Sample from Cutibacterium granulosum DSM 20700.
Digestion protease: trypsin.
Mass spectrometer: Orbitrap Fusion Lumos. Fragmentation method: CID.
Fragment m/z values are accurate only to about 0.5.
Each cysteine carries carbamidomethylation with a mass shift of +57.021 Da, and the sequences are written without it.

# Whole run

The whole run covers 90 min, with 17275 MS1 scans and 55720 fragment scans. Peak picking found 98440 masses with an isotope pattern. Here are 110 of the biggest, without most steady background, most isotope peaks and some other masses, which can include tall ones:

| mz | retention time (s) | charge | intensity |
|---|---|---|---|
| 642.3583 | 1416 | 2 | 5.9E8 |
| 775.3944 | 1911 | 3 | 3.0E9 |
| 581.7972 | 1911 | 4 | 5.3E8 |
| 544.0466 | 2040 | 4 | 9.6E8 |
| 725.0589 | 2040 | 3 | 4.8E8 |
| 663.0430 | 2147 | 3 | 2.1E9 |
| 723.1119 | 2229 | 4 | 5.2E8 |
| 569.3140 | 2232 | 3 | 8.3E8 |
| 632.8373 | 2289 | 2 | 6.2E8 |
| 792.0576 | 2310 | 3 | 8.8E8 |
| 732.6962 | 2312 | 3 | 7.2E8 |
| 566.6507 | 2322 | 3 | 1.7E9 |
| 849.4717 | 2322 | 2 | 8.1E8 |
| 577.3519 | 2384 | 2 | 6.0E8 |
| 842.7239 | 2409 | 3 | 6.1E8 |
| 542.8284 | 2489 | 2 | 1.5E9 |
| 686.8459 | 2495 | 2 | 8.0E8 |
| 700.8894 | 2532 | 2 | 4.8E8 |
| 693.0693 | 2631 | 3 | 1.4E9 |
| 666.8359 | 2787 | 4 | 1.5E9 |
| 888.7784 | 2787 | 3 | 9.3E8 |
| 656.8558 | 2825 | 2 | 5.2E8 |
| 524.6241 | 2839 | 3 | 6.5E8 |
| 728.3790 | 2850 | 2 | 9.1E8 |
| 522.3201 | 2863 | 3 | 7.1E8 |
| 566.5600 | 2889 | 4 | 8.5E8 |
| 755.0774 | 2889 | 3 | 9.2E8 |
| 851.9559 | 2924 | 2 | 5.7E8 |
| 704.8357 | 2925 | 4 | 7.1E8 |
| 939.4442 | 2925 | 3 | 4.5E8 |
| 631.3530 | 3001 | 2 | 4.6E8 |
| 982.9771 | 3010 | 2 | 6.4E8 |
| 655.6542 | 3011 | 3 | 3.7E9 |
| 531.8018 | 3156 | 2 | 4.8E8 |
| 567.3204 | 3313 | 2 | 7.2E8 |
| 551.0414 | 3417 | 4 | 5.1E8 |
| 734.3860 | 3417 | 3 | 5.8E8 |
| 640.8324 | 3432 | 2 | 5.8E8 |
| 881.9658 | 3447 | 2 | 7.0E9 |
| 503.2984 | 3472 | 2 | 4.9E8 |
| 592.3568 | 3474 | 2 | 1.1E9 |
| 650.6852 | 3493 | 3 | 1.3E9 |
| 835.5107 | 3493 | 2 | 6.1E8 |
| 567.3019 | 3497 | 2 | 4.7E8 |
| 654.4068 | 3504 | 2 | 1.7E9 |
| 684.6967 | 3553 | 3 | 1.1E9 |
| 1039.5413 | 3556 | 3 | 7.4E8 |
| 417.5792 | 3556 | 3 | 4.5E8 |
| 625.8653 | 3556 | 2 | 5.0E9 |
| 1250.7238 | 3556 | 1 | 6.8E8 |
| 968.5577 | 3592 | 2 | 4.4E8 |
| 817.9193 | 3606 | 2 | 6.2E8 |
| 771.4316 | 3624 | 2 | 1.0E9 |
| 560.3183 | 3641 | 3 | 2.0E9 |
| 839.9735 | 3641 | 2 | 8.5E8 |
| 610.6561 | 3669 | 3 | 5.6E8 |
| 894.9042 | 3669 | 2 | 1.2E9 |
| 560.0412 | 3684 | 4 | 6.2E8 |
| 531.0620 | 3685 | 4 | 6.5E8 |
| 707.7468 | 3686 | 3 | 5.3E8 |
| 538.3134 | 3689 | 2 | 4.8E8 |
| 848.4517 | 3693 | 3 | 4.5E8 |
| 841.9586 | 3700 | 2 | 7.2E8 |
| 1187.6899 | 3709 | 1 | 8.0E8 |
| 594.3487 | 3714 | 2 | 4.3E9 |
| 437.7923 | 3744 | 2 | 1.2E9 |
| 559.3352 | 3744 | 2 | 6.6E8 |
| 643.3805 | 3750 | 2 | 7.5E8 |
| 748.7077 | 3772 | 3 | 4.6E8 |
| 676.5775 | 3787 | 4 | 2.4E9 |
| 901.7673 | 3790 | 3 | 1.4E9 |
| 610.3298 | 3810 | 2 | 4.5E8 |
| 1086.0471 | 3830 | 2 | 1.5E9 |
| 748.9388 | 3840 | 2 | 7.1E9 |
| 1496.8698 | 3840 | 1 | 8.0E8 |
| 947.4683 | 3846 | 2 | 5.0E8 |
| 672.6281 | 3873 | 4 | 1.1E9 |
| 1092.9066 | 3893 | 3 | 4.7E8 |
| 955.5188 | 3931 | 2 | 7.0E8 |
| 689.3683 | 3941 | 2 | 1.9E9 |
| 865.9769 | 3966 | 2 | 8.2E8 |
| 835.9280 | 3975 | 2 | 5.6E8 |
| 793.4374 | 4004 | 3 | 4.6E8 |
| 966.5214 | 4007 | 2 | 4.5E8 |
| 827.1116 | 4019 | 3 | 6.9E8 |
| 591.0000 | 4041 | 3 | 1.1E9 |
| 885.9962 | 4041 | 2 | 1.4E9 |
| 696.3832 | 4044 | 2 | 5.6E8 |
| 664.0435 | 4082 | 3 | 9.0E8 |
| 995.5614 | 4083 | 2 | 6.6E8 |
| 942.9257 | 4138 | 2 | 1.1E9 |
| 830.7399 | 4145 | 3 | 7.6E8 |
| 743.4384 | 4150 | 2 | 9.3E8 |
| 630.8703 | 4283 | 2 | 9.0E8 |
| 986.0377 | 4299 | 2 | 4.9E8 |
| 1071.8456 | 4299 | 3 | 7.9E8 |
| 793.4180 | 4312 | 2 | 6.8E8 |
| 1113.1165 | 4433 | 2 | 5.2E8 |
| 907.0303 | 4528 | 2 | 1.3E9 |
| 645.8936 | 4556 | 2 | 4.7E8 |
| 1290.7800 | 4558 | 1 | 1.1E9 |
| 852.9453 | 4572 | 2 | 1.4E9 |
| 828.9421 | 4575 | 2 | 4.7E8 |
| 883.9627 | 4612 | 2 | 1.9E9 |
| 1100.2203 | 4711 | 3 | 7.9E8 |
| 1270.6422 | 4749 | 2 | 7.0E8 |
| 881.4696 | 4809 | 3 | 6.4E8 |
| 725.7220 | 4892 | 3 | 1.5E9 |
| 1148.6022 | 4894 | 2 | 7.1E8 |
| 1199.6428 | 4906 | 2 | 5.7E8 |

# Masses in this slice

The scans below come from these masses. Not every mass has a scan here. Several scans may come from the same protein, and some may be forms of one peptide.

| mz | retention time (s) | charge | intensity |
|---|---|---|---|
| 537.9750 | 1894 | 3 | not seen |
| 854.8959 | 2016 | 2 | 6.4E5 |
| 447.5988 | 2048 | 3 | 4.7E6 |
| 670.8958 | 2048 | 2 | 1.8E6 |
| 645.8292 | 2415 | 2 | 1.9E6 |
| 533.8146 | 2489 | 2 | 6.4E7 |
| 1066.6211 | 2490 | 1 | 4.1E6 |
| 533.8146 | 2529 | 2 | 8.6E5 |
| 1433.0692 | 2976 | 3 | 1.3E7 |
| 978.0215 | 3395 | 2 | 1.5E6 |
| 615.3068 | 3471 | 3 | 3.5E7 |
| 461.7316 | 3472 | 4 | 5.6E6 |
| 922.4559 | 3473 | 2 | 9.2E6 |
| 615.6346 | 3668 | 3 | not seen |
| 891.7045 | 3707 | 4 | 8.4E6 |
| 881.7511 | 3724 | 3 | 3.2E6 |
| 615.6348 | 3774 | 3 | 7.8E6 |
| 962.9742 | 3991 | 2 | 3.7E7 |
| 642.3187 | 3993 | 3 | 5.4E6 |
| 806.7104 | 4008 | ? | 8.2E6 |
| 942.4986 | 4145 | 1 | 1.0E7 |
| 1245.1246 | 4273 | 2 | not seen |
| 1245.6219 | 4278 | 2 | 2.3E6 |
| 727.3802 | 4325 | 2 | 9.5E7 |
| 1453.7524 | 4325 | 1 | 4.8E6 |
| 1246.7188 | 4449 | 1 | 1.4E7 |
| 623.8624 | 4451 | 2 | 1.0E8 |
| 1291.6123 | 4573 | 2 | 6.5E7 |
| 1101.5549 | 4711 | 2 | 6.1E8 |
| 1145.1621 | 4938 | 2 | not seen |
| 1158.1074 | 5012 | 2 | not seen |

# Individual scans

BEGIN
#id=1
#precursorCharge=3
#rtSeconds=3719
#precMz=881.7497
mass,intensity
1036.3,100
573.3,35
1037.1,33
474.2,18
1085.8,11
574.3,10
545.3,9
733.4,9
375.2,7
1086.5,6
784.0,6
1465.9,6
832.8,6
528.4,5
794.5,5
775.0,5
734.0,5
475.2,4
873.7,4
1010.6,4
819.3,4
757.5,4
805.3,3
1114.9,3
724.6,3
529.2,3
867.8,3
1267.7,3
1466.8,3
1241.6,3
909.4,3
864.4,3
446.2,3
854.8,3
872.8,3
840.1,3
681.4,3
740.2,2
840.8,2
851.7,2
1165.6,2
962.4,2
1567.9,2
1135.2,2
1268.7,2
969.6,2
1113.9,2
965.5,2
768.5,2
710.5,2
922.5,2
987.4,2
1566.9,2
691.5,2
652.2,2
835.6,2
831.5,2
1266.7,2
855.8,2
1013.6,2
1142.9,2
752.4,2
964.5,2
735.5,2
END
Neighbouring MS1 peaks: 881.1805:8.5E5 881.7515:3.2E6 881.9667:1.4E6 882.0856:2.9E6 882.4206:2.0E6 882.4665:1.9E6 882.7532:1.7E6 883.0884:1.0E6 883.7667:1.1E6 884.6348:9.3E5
Possible peptides: no peptide assigned

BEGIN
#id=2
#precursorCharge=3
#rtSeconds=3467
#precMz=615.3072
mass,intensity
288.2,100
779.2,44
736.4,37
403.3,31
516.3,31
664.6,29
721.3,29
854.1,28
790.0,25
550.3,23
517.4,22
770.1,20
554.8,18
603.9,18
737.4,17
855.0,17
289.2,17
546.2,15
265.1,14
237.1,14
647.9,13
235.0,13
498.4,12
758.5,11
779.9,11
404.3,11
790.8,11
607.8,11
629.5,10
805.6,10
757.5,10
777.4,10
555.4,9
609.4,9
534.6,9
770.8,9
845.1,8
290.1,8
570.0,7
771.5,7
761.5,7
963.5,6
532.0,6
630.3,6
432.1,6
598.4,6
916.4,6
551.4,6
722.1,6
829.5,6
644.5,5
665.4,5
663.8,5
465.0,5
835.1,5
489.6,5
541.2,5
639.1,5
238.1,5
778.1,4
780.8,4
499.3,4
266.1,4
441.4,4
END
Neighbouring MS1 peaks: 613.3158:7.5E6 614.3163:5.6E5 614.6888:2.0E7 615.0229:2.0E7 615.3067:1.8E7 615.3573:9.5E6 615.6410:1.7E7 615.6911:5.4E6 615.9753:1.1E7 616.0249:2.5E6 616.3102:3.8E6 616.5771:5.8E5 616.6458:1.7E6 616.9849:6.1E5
Possible peptides:
1. HPFFHTNNLWFDLR [98%]
Fragment ions: y2 = 288.2 | y3 = 403.3 | y4 = 550.3 | y5 = 736.4 | y7 = 963.5 | y12^2+ = 805.6 | y13^2+ = 854.1 | b2 = 235.0 | b4^2+ = 265.1 | b7^2+ = 441.4 | b8^2+ = 498.4 | b9^2+ = 554.8 | b10^2+ = 647.9 | b11^2+ = 721.3 | b12^2+ = 779.2 | y13-H2O^2+ = 845.1 | b12-H2O^2+ = 770.1 | precursor-H2O^3+ = 609.4 | y3 isotope = 404.3 | y4 isotope = 551.4 | y5 isotope = 737.4

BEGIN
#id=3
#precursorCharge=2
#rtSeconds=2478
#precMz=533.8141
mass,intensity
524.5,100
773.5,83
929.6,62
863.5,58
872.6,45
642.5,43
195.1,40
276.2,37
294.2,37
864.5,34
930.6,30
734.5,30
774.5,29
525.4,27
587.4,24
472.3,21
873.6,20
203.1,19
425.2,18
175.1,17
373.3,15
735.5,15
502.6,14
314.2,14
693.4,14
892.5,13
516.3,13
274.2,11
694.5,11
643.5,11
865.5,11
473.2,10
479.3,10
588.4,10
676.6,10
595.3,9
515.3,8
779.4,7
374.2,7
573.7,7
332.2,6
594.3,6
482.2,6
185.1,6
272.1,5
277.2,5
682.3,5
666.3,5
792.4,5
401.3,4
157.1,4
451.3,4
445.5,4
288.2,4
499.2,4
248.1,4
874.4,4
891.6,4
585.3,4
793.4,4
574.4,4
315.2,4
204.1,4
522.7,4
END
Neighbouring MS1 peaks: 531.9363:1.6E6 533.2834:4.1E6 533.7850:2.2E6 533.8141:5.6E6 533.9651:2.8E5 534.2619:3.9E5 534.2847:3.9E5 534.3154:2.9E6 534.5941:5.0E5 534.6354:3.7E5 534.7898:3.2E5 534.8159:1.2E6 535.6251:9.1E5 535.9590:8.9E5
Possible peptides:
1. HGVMGLALIR [99%]
Fragment ions: y1 = 175.1 | y2 = 288.2 | y3 = 401.3 | y4 = 472.3 | y6 = 642.5 | y7 = 773.5 | y8 = 872.6 | y9 = 929.6 | b2 = 195.1 | b3 = 294.2 | b4 = 425.2 | b5 = 482.2 | b6 = 595.3 | b7 = 666.3 | b8 = 779.4 | b9 = 892.5 | y1-H2O = 157.1 | b3-H2O = 276.2 | precursor-H2O^2+ = 524.5 | y6 isotope = 643.5 | y7 isotope = 774.5 | y8 isotope = 873.6 | y9 isotope = 930.6

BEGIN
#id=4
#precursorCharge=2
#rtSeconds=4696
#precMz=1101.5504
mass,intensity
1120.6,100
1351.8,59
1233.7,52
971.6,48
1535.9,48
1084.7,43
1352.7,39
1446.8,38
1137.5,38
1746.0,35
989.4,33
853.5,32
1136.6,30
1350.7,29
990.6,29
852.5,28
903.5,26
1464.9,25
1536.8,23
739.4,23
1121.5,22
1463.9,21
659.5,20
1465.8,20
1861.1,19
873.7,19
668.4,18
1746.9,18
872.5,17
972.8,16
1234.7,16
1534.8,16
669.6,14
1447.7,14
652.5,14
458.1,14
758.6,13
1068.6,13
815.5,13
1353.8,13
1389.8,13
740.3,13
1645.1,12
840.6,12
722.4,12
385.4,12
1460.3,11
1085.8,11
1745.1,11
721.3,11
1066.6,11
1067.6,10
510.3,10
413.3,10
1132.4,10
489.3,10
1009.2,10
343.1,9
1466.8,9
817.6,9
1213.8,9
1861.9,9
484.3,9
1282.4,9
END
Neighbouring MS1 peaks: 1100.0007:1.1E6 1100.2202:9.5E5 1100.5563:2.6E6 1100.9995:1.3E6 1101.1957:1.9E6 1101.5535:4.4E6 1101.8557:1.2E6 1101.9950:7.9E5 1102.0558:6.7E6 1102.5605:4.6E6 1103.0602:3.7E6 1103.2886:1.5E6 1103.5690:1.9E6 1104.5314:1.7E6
Possible peptides:
1. DAGVDPIAIDVFSSYYTQIK [99%]
Fragment ions: y4 = 489.3 | y5 = 652.5 | y6 = 815.5 | y8 = 989.4 | y9 = 1136.6 | y11 = 1350.7 | y12 = 1463.9 | y13 = 1534.8 | y15 = 1745.1 | b4 = 343.1 | b5 = 458.1 | b7 = 668.4 | b8 = 739.4 | b9 = 852.5 | b11 = 1066.6 | b12 = 1213.8 | b8-H2O = 721.3 | b8-NH3 = 722.4 | b8 isotope = 740.3

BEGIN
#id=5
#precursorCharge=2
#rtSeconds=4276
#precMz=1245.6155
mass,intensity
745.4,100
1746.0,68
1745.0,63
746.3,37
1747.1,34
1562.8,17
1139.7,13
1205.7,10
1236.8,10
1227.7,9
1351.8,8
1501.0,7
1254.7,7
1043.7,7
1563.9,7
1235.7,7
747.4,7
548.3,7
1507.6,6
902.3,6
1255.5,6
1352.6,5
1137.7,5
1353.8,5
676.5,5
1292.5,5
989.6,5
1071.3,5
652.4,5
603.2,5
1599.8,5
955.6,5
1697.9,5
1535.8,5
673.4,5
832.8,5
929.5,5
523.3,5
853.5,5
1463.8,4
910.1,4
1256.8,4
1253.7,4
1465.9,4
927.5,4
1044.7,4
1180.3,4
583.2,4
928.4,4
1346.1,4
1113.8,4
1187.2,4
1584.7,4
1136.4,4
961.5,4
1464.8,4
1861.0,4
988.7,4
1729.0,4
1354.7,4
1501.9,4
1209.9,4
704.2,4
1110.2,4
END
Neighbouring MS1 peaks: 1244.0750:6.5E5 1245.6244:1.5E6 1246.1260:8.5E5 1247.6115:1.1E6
Possible peptides: not identified

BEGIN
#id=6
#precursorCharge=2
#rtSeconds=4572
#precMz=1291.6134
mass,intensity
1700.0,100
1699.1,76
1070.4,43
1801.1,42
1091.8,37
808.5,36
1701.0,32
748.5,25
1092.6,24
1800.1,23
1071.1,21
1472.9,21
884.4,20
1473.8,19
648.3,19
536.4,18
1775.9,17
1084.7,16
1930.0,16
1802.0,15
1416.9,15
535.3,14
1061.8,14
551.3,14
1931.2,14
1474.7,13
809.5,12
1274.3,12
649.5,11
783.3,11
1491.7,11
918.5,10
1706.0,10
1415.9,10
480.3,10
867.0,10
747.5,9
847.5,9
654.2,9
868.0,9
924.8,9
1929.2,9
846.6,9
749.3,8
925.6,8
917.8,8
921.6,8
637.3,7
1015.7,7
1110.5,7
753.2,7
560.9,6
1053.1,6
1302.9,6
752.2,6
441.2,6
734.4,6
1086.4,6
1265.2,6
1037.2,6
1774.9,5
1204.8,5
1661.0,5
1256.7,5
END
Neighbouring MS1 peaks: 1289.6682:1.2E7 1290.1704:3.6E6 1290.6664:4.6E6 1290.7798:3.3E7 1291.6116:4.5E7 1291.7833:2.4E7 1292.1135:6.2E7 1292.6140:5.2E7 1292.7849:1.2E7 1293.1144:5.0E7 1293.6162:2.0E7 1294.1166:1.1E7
Possible peptides: unknown

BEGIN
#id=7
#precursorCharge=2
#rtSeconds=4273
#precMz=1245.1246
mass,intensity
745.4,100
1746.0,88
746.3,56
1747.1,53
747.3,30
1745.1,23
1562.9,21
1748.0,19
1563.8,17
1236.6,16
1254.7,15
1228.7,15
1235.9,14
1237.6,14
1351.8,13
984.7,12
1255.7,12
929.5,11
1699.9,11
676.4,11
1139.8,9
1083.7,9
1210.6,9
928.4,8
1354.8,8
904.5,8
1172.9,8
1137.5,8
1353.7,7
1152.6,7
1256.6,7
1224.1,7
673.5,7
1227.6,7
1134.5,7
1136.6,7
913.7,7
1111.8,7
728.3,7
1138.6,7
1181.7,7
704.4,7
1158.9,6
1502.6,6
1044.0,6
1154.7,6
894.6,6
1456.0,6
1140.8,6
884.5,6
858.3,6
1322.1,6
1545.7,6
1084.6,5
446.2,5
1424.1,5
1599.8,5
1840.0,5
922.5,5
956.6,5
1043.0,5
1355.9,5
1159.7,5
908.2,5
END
Compared with scan 4, the neutral mass is about 287.15 Da heavier. Recurring here: scan 4's y9 and y15. Moved by the same mass: that scan's b5 to 745.4 (b7 here), b9 to 1139.8 (b11 here), b11 to 1353.7 (b13 here).
Possible peptides:
1. MRDAGVDPIAIDVFSSYYTQIK [60%]
Fragment ions: y9 = 1136.6 | y10 = 1235.9 | y15 = 1745.1 | b7 = 745.4 | b11 = 1139.8 | b12 = 1254.7 | b13 = 1353.7 | y7-H2O = 884.5 | b7-NH3 = 728.3 | a11 = 1111.8 | b7 isotope = 746.3 | b11 isotope = 1140.8 | b12 isotope = 1255.7

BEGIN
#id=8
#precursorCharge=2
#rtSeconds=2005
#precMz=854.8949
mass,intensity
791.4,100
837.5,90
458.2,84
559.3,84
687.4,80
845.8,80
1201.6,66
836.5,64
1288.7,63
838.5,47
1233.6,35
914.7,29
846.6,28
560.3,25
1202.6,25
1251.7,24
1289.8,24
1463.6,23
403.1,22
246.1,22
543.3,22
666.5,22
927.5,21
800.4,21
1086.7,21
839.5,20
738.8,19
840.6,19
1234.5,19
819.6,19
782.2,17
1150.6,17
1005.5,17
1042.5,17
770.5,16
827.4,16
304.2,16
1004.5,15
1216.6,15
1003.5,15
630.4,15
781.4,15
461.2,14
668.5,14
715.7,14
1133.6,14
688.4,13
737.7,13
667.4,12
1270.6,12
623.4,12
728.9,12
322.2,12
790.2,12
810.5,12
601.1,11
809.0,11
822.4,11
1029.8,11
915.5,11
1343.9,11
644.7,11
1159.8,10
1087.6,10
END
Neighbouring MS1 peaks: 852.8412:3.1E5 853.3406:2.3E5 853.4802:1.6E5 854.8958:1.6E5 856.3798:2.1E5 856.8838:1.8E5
Possible peptides:
1. YASVSN(+0.98)GDNLGATPDAR [98%]
Fragment ions: y2 = 246.1 | y4 = 458.2 | y5 = 559.3 | y6 = 630.4 | y7 = 687.4 | y8 = 800.4 | y9 = 914.7 | y10 = 1029.8 | y11 = 1086.7 | y12 = 1201.6 | y13 = 1288.7 | b3 = 322.2 | b6 = 623.4 | b12 = 1150.6 | b13 = 1251.7 | b15 = 1463.6 | y13-H2O = 1270.6 | b3-H2O = 304.2 | b4-H2O = 403.1 | b10-H2O = 1004.5 | b10-NH3 = 1005.5 | b12-NH3 = 1133.6 | b13-H2O = 1233.6 | precursor-H2O^2+ = 845.8 | y5 isotope = 560.3 | y7 isotope = 688.4 | y9 isotope = 915.5 | y11 isotope = 1087.6 | y12 isotope = 1202.6 | b13-H2O isotope = 1234.5 | y13 isotope = 1289.8

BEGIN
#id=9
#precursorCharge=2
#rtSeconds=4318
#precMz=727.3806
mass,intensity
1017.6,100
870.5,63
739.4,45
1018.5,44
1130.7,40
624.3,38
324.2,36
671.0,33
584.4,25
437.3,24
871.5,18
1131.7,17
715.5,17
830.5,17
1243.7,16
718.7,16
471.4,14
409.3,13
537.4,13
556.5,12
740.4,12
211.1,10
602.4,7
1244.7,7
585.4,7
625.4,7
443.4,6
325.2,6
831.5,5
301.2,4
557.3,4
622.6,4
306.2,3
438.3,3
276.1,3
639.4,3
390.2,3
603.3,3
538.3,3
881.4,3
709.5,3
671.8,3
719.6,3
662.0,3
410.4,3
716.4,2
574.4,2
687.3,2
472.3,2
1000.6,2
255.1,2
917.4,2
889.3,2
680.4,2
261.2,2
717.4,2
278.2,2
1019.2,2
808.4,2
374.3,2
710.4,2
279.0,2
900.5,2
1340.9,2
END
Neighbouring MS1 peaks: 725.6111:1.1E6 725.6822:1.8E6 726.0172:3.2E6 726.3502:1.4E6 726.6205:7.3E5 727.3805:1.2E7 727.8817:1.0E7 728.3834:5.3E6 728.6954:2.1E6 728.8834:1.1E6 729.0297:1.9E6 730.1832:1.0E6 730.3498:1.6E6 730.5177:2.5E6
Possible peptides:
1. LPLLFMDSFNTR [99%]
Fragment ions: y2 = 276.1 | y3 = 390.2 | y4 = 537.4 | y5 = 624.3 | y6 = 739.4 | y7 = 870.5 | y8 = 1017.6 | y9 = 1130.7 | y10 = 1243.7 | y10^2+ = 622.6 | y11^2+ = 671.0 | b2 = 211.1 | b3 = 324.2 | b4 = 437.3 | b5 = 584.4 | b6 = 715.5 | b7 = 830.5 | b8 = 917.4 | y8-NH3 = 1000.6 | y11-H2O^2+ = 662.0 | b3-H2O = 306.2 | a4 = 409.3 | a5 = 556.5 | precursor-H2O^2+ = 718.7 | b4 isotope = 438.3 | y4 isotope = 538.3 | b5 isotope = 585.4 | y5 isotope = 625.4 | b6 isotope = 716.4 | y6 isotope = 740.4 | b7 isotope = 831.5 | y7 isotope = 871.5 | y8 isotope = 1018.5 | y9 isotope = 1131.7 | y10 isotope = 1244.7

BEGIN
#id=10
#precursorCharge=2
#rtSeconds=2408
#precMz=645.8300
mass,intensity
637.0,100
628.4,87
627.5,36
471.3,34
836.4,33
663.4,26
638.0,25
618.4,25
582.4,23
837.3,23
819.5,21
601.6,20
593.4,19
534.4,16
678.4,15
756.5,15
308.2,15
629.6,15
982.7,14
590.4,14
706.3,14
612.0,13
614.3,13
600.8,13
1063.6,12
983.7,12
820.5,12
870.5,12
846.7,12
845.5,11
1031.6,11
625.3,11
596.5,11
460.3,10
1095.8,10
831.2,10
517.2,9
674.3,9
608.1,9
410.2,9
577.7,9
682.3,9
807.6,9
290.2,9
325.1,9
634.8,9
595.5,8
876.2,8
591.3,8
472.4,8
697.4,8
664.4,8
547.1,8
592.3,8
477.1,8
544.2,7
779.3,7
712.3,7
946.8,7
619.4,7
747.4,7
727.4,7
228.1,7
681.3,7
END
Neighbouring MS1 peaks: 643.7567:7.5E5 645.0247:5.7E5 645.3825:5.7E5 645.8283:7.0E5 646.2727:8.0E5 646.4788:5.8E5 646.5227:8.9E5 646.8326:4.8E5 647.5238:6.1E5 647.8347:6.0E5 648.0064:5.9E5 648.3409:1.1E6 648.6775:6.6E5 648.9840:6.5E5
Possible peptides:
1. LNGGLGTSMGLDR [99%]
Fragment ions: y2 = 290.2 | y4 = 460.3 | y6 = 678.4 | y7 = 779.3 | y8 = 836.4 | y11 = 1063.6 | b2 = 228.1 | b4-NH3 = 325.1 | b7-H2O = 595.5 | b10-H2O = 870.5 | precursor-H2O^2+ = 637.0 | y8 isotope = 837.3

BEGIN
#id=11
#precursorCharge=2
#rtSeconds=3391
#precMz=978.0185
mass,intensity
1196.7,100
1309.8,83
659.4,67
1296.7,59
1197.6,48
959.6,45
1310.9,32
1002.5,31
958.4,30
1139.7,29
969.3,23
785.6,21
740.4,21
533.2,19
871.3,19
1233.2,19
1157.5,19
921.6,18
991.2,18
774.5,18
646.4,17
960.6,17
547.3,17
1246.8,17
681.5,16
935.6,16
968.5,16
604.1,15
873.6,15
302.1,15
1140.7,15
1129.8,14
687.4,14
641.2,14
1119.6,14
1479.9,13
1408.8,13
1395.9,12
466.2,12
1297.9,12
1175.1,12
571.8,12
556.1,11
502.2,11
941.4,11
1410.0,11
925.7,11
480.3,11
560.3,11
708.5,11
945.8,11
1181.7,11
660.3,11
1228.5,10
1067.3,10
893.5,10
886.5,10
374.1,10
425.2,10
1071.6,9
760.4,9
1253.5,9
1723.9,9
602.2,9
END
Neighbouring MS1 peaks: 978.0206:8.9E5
Possible peptides:
1. AIYQAVLGHEVDVTNLGR [99%]
Fragment ions: y5 = 560.3 | y6 = 659.4 | y7 = 774.5 | y8 = 873.6 | y9 = 1002.5 | y10 = 1139.7 | y11 = 1196.7 | y12 = 1309.8 | y13 = 1408.8 | y14 = 1479.9 | b5 = 547.3 | b6 = 646.4 | b11 = 1181.7 | b12 = 1296.7 | b13 = 1395.9 | b16 = 1723.9 | b9-H2O = 935.6 | precursor-H2O^2+ = 969.3 | y6 isotope = 660.3 | y10 isotope = 1140.7 | y11 isotope = 1197.6 | b12 isotope = 1297.9 | y12 isotope = 1310.9 | y13 isotope = 1410.0

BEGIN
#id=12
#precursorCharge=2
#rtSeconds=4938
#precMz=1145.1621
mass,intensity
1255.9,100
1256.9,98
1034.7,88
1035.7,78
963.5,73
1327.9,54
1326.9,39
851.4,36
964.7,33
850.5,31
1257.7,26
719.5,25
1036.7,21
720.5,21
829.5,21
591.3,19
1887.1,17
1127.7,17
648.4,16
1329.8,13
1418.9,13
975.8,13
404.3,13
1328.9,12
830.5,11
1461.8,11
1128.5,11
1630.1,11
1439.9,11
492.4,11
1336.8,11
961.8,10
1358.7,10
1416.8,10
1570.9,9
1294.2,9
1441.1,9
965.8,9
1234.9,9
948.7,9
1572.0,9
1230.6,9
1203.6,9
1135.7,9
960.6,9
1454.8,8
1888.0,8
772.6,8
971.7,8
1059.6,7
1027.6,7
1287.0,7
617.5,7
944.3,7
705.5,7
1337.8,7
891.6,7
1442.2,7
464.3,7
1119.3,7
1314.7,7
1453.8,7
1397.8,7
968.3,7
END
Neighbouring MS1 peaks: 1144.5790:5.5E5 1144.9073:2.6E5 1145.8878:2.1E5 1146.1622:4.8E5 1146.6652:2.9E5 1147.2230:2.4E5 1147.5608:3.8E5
Possible peptides:
1. (-17.03)-QPLAVVGAMLAPVVMGGVLVGTVK [99%]
Fragment ions: y4 = 404.3 | y8 = 772.6 | y9 = 829.5 | y10 = 960.6 | y11 = 1059.6 | y13 = 1255.9 | y14 = 1326.9 | y15 = 1439.9 | y16 = 1570.9 | b5 = 492.4 | b6 = 591.3 | b7 = 648.4 | b8 = 719.5 | b9 = 850.5 | b10 = 963.5 | b11 = 1034.7 | b13 = 1230.6 | b14 = 1329.8 | y21-H2O^2+ = 975.8 | a5 = 464.3 | y9 isotope = 830.5 | b10 isotope = 964.7 | y13 isotope = 1256.9 | y16 isotope = 1572.0

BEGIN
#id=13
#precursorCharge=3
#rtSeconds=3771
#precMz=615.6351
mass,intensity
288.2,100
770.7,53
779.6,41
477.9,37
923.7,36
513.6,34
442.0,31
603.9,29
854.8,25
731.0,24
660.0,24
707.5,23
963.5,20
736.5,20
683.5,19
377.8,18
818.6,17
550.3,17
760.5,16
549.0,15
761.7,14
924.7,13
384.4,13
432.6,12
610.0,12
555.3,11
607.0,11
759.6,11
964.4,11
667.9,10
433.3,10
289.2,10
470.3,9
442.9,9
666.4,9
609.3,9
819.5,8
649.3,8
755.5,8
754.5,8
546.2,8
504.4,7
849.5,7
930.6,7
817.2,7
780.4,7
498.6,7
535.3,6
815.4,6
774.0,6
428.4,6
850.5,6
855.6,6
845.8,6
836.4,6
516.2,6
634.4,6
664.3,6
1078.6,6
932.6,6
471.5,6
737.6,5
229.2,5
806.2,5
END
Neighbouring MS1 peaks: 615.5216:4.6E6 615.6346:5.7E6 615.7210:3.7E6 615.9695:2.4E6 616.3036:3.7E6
Compared with scan 2, the neutral mass is about 0.98 Da heavier. Shared peaks include scan 2's b8^2+, b12^2+, y2, y4, y5 and y7.
Possible peptides:
1. HPFFHTN(+0.98)NLWFDLR [80%]
2. HPFFHTNN(+0.98)LWFDLR [20%]
Fragment ions for the leading candidate: y2 = 288.2 | y4 = 550.3 | y5 = 736.5 | y6 = 849.5 | y7 = 963.5 | y8 = 1078.6 | y12^2+ = 806.2 | y13^2+ = 854.8 | b5 = 666.4 | b6^2+ = 384.4 | b7^2+ = 442.0 | b8^2+ = 498.6 | b9^2+ = 555.3 | b12^2+ = 779.6 | b12-H2O^2+ or b12-NH3^2+ = 770.7 | precursor-H2O^3+ = 610.0 | y5 isotope = 737.6 | y7 isotope = 964.4

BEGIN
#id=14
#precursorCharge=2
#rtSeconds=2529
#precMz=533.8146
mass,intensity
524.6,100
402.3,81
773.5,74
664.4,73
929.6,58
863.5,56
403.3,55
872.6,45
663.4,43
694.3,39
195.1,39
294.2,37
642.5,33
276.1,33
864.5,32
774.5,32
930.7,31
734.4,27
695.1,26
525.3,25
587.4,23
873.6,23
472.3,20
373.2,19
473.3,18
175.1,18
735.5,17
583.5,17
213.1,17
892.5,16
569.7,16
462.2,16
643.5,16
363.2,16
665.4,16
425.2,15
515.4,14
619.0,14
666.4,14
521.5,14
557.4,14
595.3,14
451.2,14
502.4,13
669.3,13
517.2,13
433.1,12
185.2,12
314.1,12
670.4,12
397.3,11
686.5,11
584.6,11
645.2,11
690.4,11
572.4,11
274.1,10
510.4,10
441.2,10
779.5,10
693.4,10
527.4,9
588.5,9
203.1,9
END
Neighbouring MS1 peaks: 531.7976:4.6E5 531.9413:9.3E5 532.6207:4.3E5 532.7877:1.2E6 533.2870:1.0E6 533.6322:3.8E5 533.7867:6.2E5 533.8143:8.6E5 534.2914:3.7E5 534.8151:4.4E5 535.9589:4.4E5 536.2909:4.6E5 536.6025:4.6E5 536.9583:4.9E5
Same precursor as scan 3. The peaks in common include scan 3's b8, b9, y1, y4, y6, y7, y8 and y9.
Possible peptides:
1. HGVMGLALIR [99%]
Fragment ions: y1 = 175.1 | y4 = 472.3 | y6 = 642.5 | y7 = 773.5 | y8 = 872.6 | y9 = 929.6 | b2 = 195.1 | b3 = 294.2 | b4 = 425.2 | b6 = 595.3 | b8 = 779.5 | b9 = 892.5 | b3-H2O = 276.1 | a4 = 397.3 | precursor-H2O^2+ = 524.6 | y6 isotope = 643.5 | y7 isotope = 774.5 | y8 isotope = 873.6 | y9 isotope = 930.7

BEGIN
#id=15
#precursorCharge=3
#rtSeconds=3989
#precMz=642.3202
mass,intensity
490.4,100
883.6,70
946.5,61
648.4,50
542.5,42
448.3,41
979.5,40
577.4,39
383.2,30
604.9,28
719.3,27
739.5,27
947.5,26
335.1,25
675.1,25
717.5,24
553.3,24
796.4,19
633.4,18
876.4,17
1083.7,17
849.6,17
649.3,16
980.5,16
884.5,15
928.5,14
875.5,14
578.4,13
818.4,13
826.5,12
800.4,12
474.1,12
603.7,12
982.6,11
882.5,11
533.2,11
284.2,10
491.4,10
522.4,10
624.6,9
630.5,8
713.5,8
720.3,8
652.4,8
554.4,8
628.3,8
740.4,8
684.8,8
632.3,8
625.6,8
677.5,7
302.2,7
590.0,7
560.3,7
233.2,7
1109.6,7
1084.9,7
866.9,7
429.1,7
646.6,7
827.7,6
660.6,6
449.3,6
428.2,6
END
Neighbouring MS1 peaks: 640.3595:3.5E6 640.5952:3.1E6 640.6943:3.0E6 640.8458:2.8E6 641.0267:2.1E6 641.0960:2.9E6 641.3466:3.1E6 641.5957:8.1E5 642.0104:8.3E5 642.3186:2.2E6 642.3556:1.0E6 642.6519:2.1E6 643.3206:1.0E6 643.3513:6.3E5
Possible peptides:
1. IAGWFAATGAPYAAELCR [99%]
Fragment ions: y2 = 335.1 | y3 = 448.3 | y4 = 577.4 | y5 = 648.4 | y6 = 719.3 | y7 = 882.5 | y8 = 979.5 | y8^2+ = 490.4 | y11^2+ = 604.9 | b4 = 428.2 | b7 = 717.5 | b8 = 818.4 | b9 = 875.5 | b10 = 946.5 | b10^2+ = 474.1 | b11^2+ = 522.4 | b14^2+ = 675.1 | b15^2+ = 739.5 | y4-NH3 = 560.3 | b6-H2O = 628.3 | b8-H2O = 800.4 | b10-H2O = 928.5 | b13-H2O^2+ = 630.5 | b17-H2O^2+ = 866.9 | y3 isotope = 449.3 | y4 isotope = 578.4 | y5 isotope = 649.3 | y6 isotope = 720.3 | b10 isotope = 947.5 | y8 isotope = 980.5

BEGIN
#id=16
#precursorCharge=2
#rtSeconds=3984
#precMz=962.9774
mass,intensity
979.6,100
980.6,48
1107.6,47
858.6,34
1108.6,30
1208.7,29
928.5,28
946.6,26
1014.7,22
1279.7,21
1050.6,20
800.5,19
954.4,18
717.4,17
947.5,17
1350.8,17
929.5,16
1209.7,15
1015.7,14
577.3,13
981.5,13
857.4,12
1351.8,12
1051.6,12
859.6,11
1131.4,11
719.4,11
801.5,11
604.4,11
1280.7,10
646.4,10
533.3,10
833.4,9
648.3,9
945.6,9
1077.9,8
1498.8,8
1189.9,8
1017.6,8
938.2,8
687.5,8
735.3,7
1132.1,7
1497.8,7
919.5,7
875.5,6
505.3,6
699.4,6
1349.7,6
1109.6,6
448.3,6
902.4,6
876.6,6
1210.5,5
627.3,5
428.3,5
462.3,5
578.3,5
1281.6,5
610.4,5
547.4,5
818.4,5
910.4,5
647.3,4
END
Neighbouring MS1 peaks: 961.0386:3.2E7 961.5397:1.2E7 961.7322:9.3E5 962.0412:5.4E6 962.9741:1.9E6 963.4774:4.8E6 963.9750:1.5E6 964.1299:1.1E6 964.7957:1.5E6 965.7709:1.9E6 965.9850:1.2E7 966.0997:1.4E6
Same neutral mass as scan 15, at another charge and at about the same time. Shared peaks include that scan's b8, b9, b10, y3, y4, y5, y6 and y8.
Possible peptides:
1. IAGWFAATGAPYAAELCR [99%]
Fragment ions: y3 = 448.3 | y4 = 577.3 | y5 = 648.3 | y6 = 719.4 | y8 = 979.6 | y9 = 1050.6 | y10 = 1107.6 | y11 = 1208.7 | y12 = 1279.7 | y13 = 1350.8 | y14 = 1497.8 | b4 = 428.3 | b6 = 646.4 | b7 = 717.4 | b8 = 818.4 | b9 = 875.5 | b10 = 946.6 | b7-H2O = 699.4 | b8-H2O = 800.5 | b10-H2O = 928.5 | a5 = 547.4 | precursor-H2O^2+ = 954.4 | y4 isotope = 578.3 | b6 isotope = 647.3 | b8-H2O isotope = 801.5 | b10-H2O isotope = 929.5 | b10 isotope = 947.5 | y8 isotope = 980.6 | y9 isotope = 1051.6 | y10 isotope = 1108.6 | y11 isotope = 1209.7 | y12 isotope = 1280.7 | y13 isotope = 1351.8

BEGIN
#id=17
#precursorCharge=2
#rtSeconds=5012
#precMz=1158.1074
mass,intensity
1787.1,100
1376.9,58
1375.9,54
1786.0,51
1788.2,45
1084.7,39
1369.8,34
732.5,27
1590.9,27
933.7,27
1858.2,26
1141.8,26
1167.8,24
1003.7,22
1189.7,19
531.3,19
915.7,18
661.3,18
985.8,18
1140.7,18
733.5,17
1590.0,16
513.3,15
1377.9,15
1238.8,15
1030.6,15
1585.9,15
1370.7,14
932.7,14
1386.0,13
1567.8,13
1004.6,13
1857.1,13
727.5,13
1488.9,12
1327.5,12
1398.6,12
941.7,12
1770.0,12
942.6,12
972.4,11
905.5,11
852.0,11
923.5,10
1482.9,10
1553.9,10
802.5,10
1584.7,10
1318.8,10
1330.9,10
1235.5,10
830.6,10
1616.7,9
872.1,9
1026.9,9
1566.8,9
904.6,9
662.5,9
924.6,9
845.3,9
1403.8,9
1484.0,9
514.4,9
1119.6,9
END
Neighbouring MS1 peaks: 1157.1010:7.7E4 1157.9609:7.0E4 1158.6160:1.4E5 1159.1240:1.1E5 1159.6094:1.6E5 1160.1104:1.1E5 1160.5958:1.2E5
Possible peptides: no reliable match

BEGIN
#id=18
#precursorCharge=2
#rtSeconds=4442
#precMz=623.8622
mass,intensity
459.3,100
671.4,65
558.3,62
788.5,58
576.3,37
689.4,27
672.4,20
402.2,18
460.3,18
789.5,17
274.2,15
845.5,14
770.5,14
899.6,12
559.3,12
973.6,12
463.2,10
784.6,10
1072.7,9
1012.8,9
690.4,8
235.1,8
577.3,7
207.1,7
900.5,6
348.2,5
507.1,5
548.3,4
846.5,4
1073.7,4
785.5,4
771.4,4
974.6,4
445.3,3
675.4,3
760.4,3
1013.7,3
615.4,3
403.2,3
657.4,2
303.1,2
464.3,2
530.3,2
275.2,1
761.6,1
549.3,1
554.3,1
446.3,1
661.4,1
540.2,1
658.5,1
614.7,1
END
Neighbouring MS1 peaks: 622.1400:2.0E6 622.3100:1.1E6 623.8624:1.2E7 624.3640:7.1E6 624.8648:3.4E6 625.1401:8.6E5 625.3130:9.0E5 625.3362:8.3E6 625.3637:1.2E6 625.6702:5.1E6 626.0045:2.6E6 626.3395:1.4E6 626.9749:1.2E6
Possible peptides:
1. SFLDIIVGQVR [99%]
Fragment ions: y2 = 274.2 | y3 = 402.2 | y4 = 459.3 | y5 = 558.3 | y6 = 671.4 | y7 = 784.6 | y8 = 899.6 | y9 = 1012.8 | y9^2+ = 507.1 | b2 = 235.1 | b3 = 348.2 | b4 = 463.2 | b5 = 576.3 | b6 = 689.4 | b7 = 788.5 | b8 = 845.5 | b9 = 973.6 | b10 = 1072.7 | b4-H2O = 445.3 | b7-H2O = 770.5 | a2 = 207.1 | a5 = 548.3 | a7 = 760.4 | y3 isotope = 403.2 | b4-H2O isotope = 446.3 | y4 isotope = 460.3 | b4 isotope = 464.3 | y5 isotope = 559.3 | b5 isotope = 577.3 | y6 isotope = 672.4 | b6 isotope = 690.4 | b7-H2O isotope = 771.4 | y7 isotope = 785.5 | b7 isotope = 789.5 | b8 isotope = 846.5 | y8 isotope = 900.5 | b9 isotope = 974.6 | y9 isotope = 1013.7 | b10 isotope = 1073.7

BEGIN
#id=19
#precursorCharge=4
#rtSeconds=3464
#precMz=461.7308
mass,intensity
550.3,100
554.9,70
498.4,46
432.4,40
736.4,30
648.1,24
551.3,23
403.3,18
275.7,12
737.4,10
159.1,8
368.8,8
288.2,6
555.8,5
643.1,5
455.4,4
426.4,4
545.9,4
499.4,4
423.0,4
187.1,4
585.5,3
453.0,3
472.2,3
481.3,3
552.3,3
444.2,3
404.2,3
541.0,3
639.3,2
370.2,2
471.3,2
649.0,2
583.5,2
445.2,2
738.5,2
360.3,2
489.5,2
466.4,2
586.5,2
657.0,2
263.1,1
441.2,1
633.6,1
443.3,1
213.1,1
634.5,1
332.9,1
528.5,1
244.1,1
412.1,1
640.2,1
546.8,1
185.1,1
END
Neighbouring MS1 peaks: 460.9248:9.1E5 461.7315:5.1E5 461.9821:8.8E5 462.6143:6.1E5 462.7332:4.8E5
Same neutral mass as scan 2, in a different charge state and at about the same time. The peaks in common include that scan's b8^2+, b9^2+, b10^2+, y2, y3, y4 and y5.
Possible peptides:
1. HPFFHTNNLWFDLR [90%]
Fragment ions: y2 = 288.2 | y3 = 403.3 | y4 = 550.3 | y4^2+ = 275.7 | y5 = 736.4 | y5^2+ = 368.8 | b8^2+ = 498.4 | b9^2+ = 554.9 | b10^2+ = 648.1 | b10^3+ or b7-H2O^2+ = 432.4 | imm. W = 159.1 | y3 isotope = 404.2 | y4 isotope = 551.3 | y5 isotope = 737.4

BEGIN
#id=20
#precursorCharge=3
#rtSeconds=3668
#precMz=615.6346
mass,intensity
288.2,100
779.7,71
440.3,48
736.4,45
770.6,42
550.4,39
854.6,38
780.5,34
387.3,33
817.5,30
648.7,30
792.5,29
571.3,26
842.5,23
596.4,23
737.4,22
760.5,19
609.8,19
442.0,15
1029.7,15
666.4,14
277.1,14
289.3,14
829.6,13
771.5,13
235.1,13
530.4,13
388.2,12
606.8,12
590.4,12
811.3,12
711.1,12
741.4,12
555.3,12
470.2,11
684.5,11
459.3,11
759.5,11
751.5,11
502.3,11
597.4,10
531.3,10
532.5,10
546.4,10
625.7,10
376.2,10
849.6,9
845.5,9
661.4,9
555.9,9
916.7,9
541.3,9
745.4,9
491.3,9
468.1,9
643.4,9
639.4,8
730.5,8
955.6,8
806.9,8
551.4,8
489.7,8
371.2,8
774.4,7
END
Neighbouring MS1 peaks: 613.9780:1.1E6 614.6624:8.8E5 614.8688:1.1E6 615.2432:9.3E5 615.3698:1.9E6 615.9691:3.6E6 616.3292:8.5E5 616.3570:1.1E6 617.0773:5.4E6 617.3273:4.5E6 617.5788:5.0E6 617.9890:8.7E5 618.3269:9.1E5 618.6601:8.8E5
Compared with scan 2, this peptide measures about 0.98 Da heavier. Recurring here: that scan's b2, b9^2+, y2, y4, y5 and y13^2+.
Possible peptides:
1. HPFFHTN(+0.98)NLWFDLR [75%]
2. HPFFHTNN(+0.98)LWFDLR [20%]
Fragment ions for the leading candidate: y2 = 288.2 | y4 = 550.4 | y5 = 736.4 | y6 = 849.6 | y9^2+ = 590.4 | y13^2+ = 854.6 | b2 = 235.1 | b5 = 666.4 | b7^2+ = 442.0 | b9^2+ = 555.3 | b10^2+ = 648.7 | b12^2+ = 779.7 | b8-H2O^2+ = 489.7 | b12-H2O^2+ = 770.6 | precursor-H2O^3+ = 609.8 | y4 isotope = 551.4 | y5 isotope = 737.4

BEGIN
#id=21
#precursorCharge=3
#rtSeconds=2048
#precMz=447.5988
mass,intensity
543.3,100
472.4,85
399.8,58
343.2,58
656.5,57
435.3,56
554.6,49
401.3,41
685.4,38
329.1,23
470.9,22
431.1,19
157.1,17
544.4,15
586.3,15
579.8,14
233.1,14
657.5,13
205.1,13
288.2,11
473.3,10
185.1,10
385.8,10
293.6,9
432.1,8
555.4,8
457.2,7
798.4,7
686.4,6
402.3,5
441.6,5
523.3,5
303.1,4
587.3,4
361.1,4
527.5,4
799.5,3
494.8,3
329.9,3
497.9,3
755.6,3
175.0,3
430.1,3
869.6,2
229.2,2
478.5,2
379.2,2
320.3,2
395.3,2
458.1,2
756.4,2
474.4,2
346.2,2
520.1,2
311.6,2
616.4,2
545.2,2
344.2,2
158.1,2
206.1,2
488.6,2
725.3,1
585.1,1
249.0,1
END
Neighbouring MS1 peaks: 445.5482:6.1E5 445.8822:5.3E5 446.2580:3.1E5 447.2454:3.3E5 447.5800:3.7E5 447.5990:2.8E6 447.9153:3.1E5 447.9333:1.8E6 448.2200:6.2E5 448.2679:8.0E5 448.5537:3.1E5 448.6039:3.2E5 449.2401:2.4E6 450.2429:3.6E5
Possible peptides:
1. YRHEVLAAILR [99%]
Fragment ions: y2 = 288.2 | y3 = 401.3 | y4 = 472.4 | y5 = 543.3 | y6 = 656.5 | y6^2+ = 329.1 | y7 = 755.6 | b3 = 457.2 | b4 = 586.3 | b4^2+ = 293.6 | b5 = 685.4 | b5^2+ = 343.2 | b6 = 798.4 | b6^2+ = 399.8 | b7 = 869.6 | b7^2+ = 435.3 | b8^2+ = 470.9 | b9^2+ = 527.5 | y1-H2O = 157.1 | y3 isotope = 402.3 | b3 isotope = 458.1 | y4 isotope = 473.3 | y5 isotope = 544.4 | b4 isotope = 587.3 | y6 isotope = 657.5 | b5 isotope = 686.4 | b6 isotope = 799.5

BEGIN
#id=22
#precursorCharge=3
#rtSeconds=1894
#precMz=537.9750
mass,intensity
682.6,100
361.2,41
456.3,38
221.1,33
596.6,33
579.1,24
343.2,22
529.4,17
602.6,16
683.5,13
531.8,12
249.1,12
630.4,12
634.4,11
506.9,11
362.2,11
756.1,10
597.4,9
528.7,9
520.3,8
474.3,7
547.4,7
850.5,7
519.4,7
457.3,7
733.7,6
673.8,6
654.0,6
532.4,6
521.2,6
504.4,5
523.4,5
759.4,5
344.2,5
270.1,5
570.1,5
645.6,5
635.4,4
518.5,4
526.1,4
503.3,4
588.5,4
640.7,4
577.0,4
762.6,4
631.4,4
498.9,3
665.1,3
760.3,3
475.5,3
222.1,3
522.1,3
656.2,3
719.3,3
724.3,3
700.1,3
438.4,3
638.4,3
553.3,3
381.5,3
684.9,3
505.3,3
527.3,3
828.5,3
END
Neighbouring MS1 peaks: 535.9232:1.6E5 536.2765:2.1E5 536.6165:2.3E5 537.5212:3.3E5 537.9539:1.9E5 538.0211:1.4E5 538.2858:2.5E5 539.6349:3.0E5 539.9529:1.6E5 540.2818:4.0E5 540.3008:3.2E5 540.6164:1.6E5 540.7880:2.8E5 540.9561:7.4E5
Possible peptides:
1. RLGEPPSLKDATSLK [99%]
Fragment ions: y5 = 519.4 | y6 = 634.4 | y11^2+ = 579.1 | b4 = 456.3 | b5 = 553.3 | b8 = 850.5 | b4 isotope = 457.3 | y6 isotope = 635.4

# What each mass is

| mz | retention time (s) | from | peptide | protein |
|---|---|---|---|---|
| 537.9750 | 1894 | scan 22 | RLGEPPSLKDATSLK | UTP--glucose-1-phosphate uridylyltransferase (A0A9X5LTP4) |
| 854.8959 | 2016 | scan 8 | YASVSN(+0.98)GDNLGATPDAR | UTP--glucose-1-phosphate uridylyltransferase (A0A9X5LTP4) |
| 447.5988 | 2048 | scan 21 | YRHEVLAAILR | Hydrolase, NUDIX family protein (U1FGP0) |
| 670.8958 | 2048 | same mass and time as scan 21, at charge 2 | YRHEVLAAILR | Hydrolase, NUDIX family protein (U1FGP0) |
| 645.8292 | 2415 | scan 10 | LNGGLGTSMGLDR | UTP--glucose-1-phosphate uridylyltransferase (A0A9X5LTP4) |
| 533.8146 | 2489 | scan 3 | HGVMGLALIR | UTP--glucose-1-phosphate uridylyltransferase (A0A9X5LTP4) |
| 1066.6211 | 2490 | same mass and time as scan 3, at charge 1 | HGVMGLALIR | UTP--glucose-1-phosphate uridylyltransferase (A0A9X5LTP4) |
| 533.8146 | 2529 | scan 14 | HGVMGLALIR | UTP--glucose-1-phosphate uridylyltransferase (A0A9X5LTP4) |
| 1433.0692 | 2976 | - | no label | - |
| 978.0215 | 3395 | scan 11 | AIYQAVLGHEVDVTNLGR | Hydrolase, NUDIX family protein (U1FGP0) |
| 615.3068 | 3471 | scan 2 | HPFFHTNNLWFDLR | UTP--glucose-1-phosphate uridylyltransferase (A0A9X5LTP4) |
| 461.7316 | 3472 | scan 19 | HPFFHTNNLWFDLR | UTP--glucose-1-phosphate uridylyltransferase (A0A9X5LTP4) |
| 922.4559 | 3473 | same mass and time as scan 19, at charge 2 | HPFFHTNNLWFDLR | UTP--glucose-1-phosphate uridylyltransferase (A0A9X5LTP4) |
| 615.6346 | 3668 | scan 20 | HPFFHTN(+0.98)NLWFDLR (site uncertain) | UTP--glucose-1-phosphate uridylyltransferase (A0A9X5LTP4) |
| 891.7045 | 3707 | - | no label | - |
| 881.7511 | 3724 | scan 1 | no label | - |
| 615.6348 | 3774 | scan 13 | HPFFHTN(+0.98)NLWFDLR (site uncertain) | UTP--glucose-1-phosphate uridylyltransferase (A0A9X5LTP4) |
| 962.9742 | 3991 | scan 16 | IAGWFAATGAPYAAELCR | UTP--glucose-1-phosphate uridylyltransferase (A0A9X5LTP4) |
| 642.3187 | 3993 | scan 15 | IAGWFAATGAPYAAELCR | UTP--glucose-1-phosphate uridylyltransferase (A0A9X5LTP4) |
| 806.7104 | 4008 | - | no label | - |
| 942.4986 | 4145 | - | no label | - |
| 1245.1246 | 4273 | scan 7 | MRDAGVDPIAIDVFSSYYTQIK (uncertain) | UTP--glucose-1-phosphate uridylyltransferase (A0A9X5LTP4), if the peptide is right |
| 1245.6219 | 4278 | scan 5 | no label | - |
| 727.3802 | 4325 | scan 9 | LPLLFMDSFNTR | UTP--glucose-1-phosphate uridylyltransferase (A0A9X5LTP4) |
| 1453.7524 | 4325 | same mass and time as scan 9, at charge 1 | LPLLFMDSFNTR | UTP--glucose-1-phosphate uridylyltransferase (A0A9X5LTP4) |
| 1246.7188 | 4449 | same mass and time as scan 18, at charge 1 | SFLDIIVGQVR | UTP--glucose-1-phosphate uridylyltransferase (A0A9X5LTP4) |
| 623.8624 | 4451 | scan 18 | SFLDIIVGQVR | UTP--glucose-1-phosphate uridylyltransferase (A0A9X5LTP4) |
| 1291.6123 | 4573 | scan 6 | no label | - |
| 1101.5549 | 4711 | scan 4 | DAGVDPIAIDVFSSYYTQIK | UTP--glucose-1-phosphate uridylyltransferase (A0A9X5LTP4) |
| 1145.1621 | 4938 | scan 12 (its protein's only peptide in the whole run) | (-17.03)-QPLAVVGAMLAPVVMGGVLVGTVK | DUF5808 domain-containing protein (A0A9X5LRW1) (rests on one peptide) |
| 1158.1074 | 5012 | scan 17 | no label | - |

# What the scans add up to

- Scans 2, 3, 4, 8, 9, 10, 13, 14, 15, 16, 18, 19, 20 and 22: 9 peptides of UTP--glucose-1-phosphate uridylyltransferase (L860_08465, A0A9X5LTP4). These scans cover residues 15-34, 77-89, 101-111, 121-132, 208-242, 284-297, 307-316 and 409-423 of its 473 residues. Scan 7 may belong here too.
- Scans 11 and 21: 2 peptides of Hydrolase, NUDIX family protein (H641_00467, U1FGP0). These scans cover residues 15-25 and 167-184 of its 232 residues.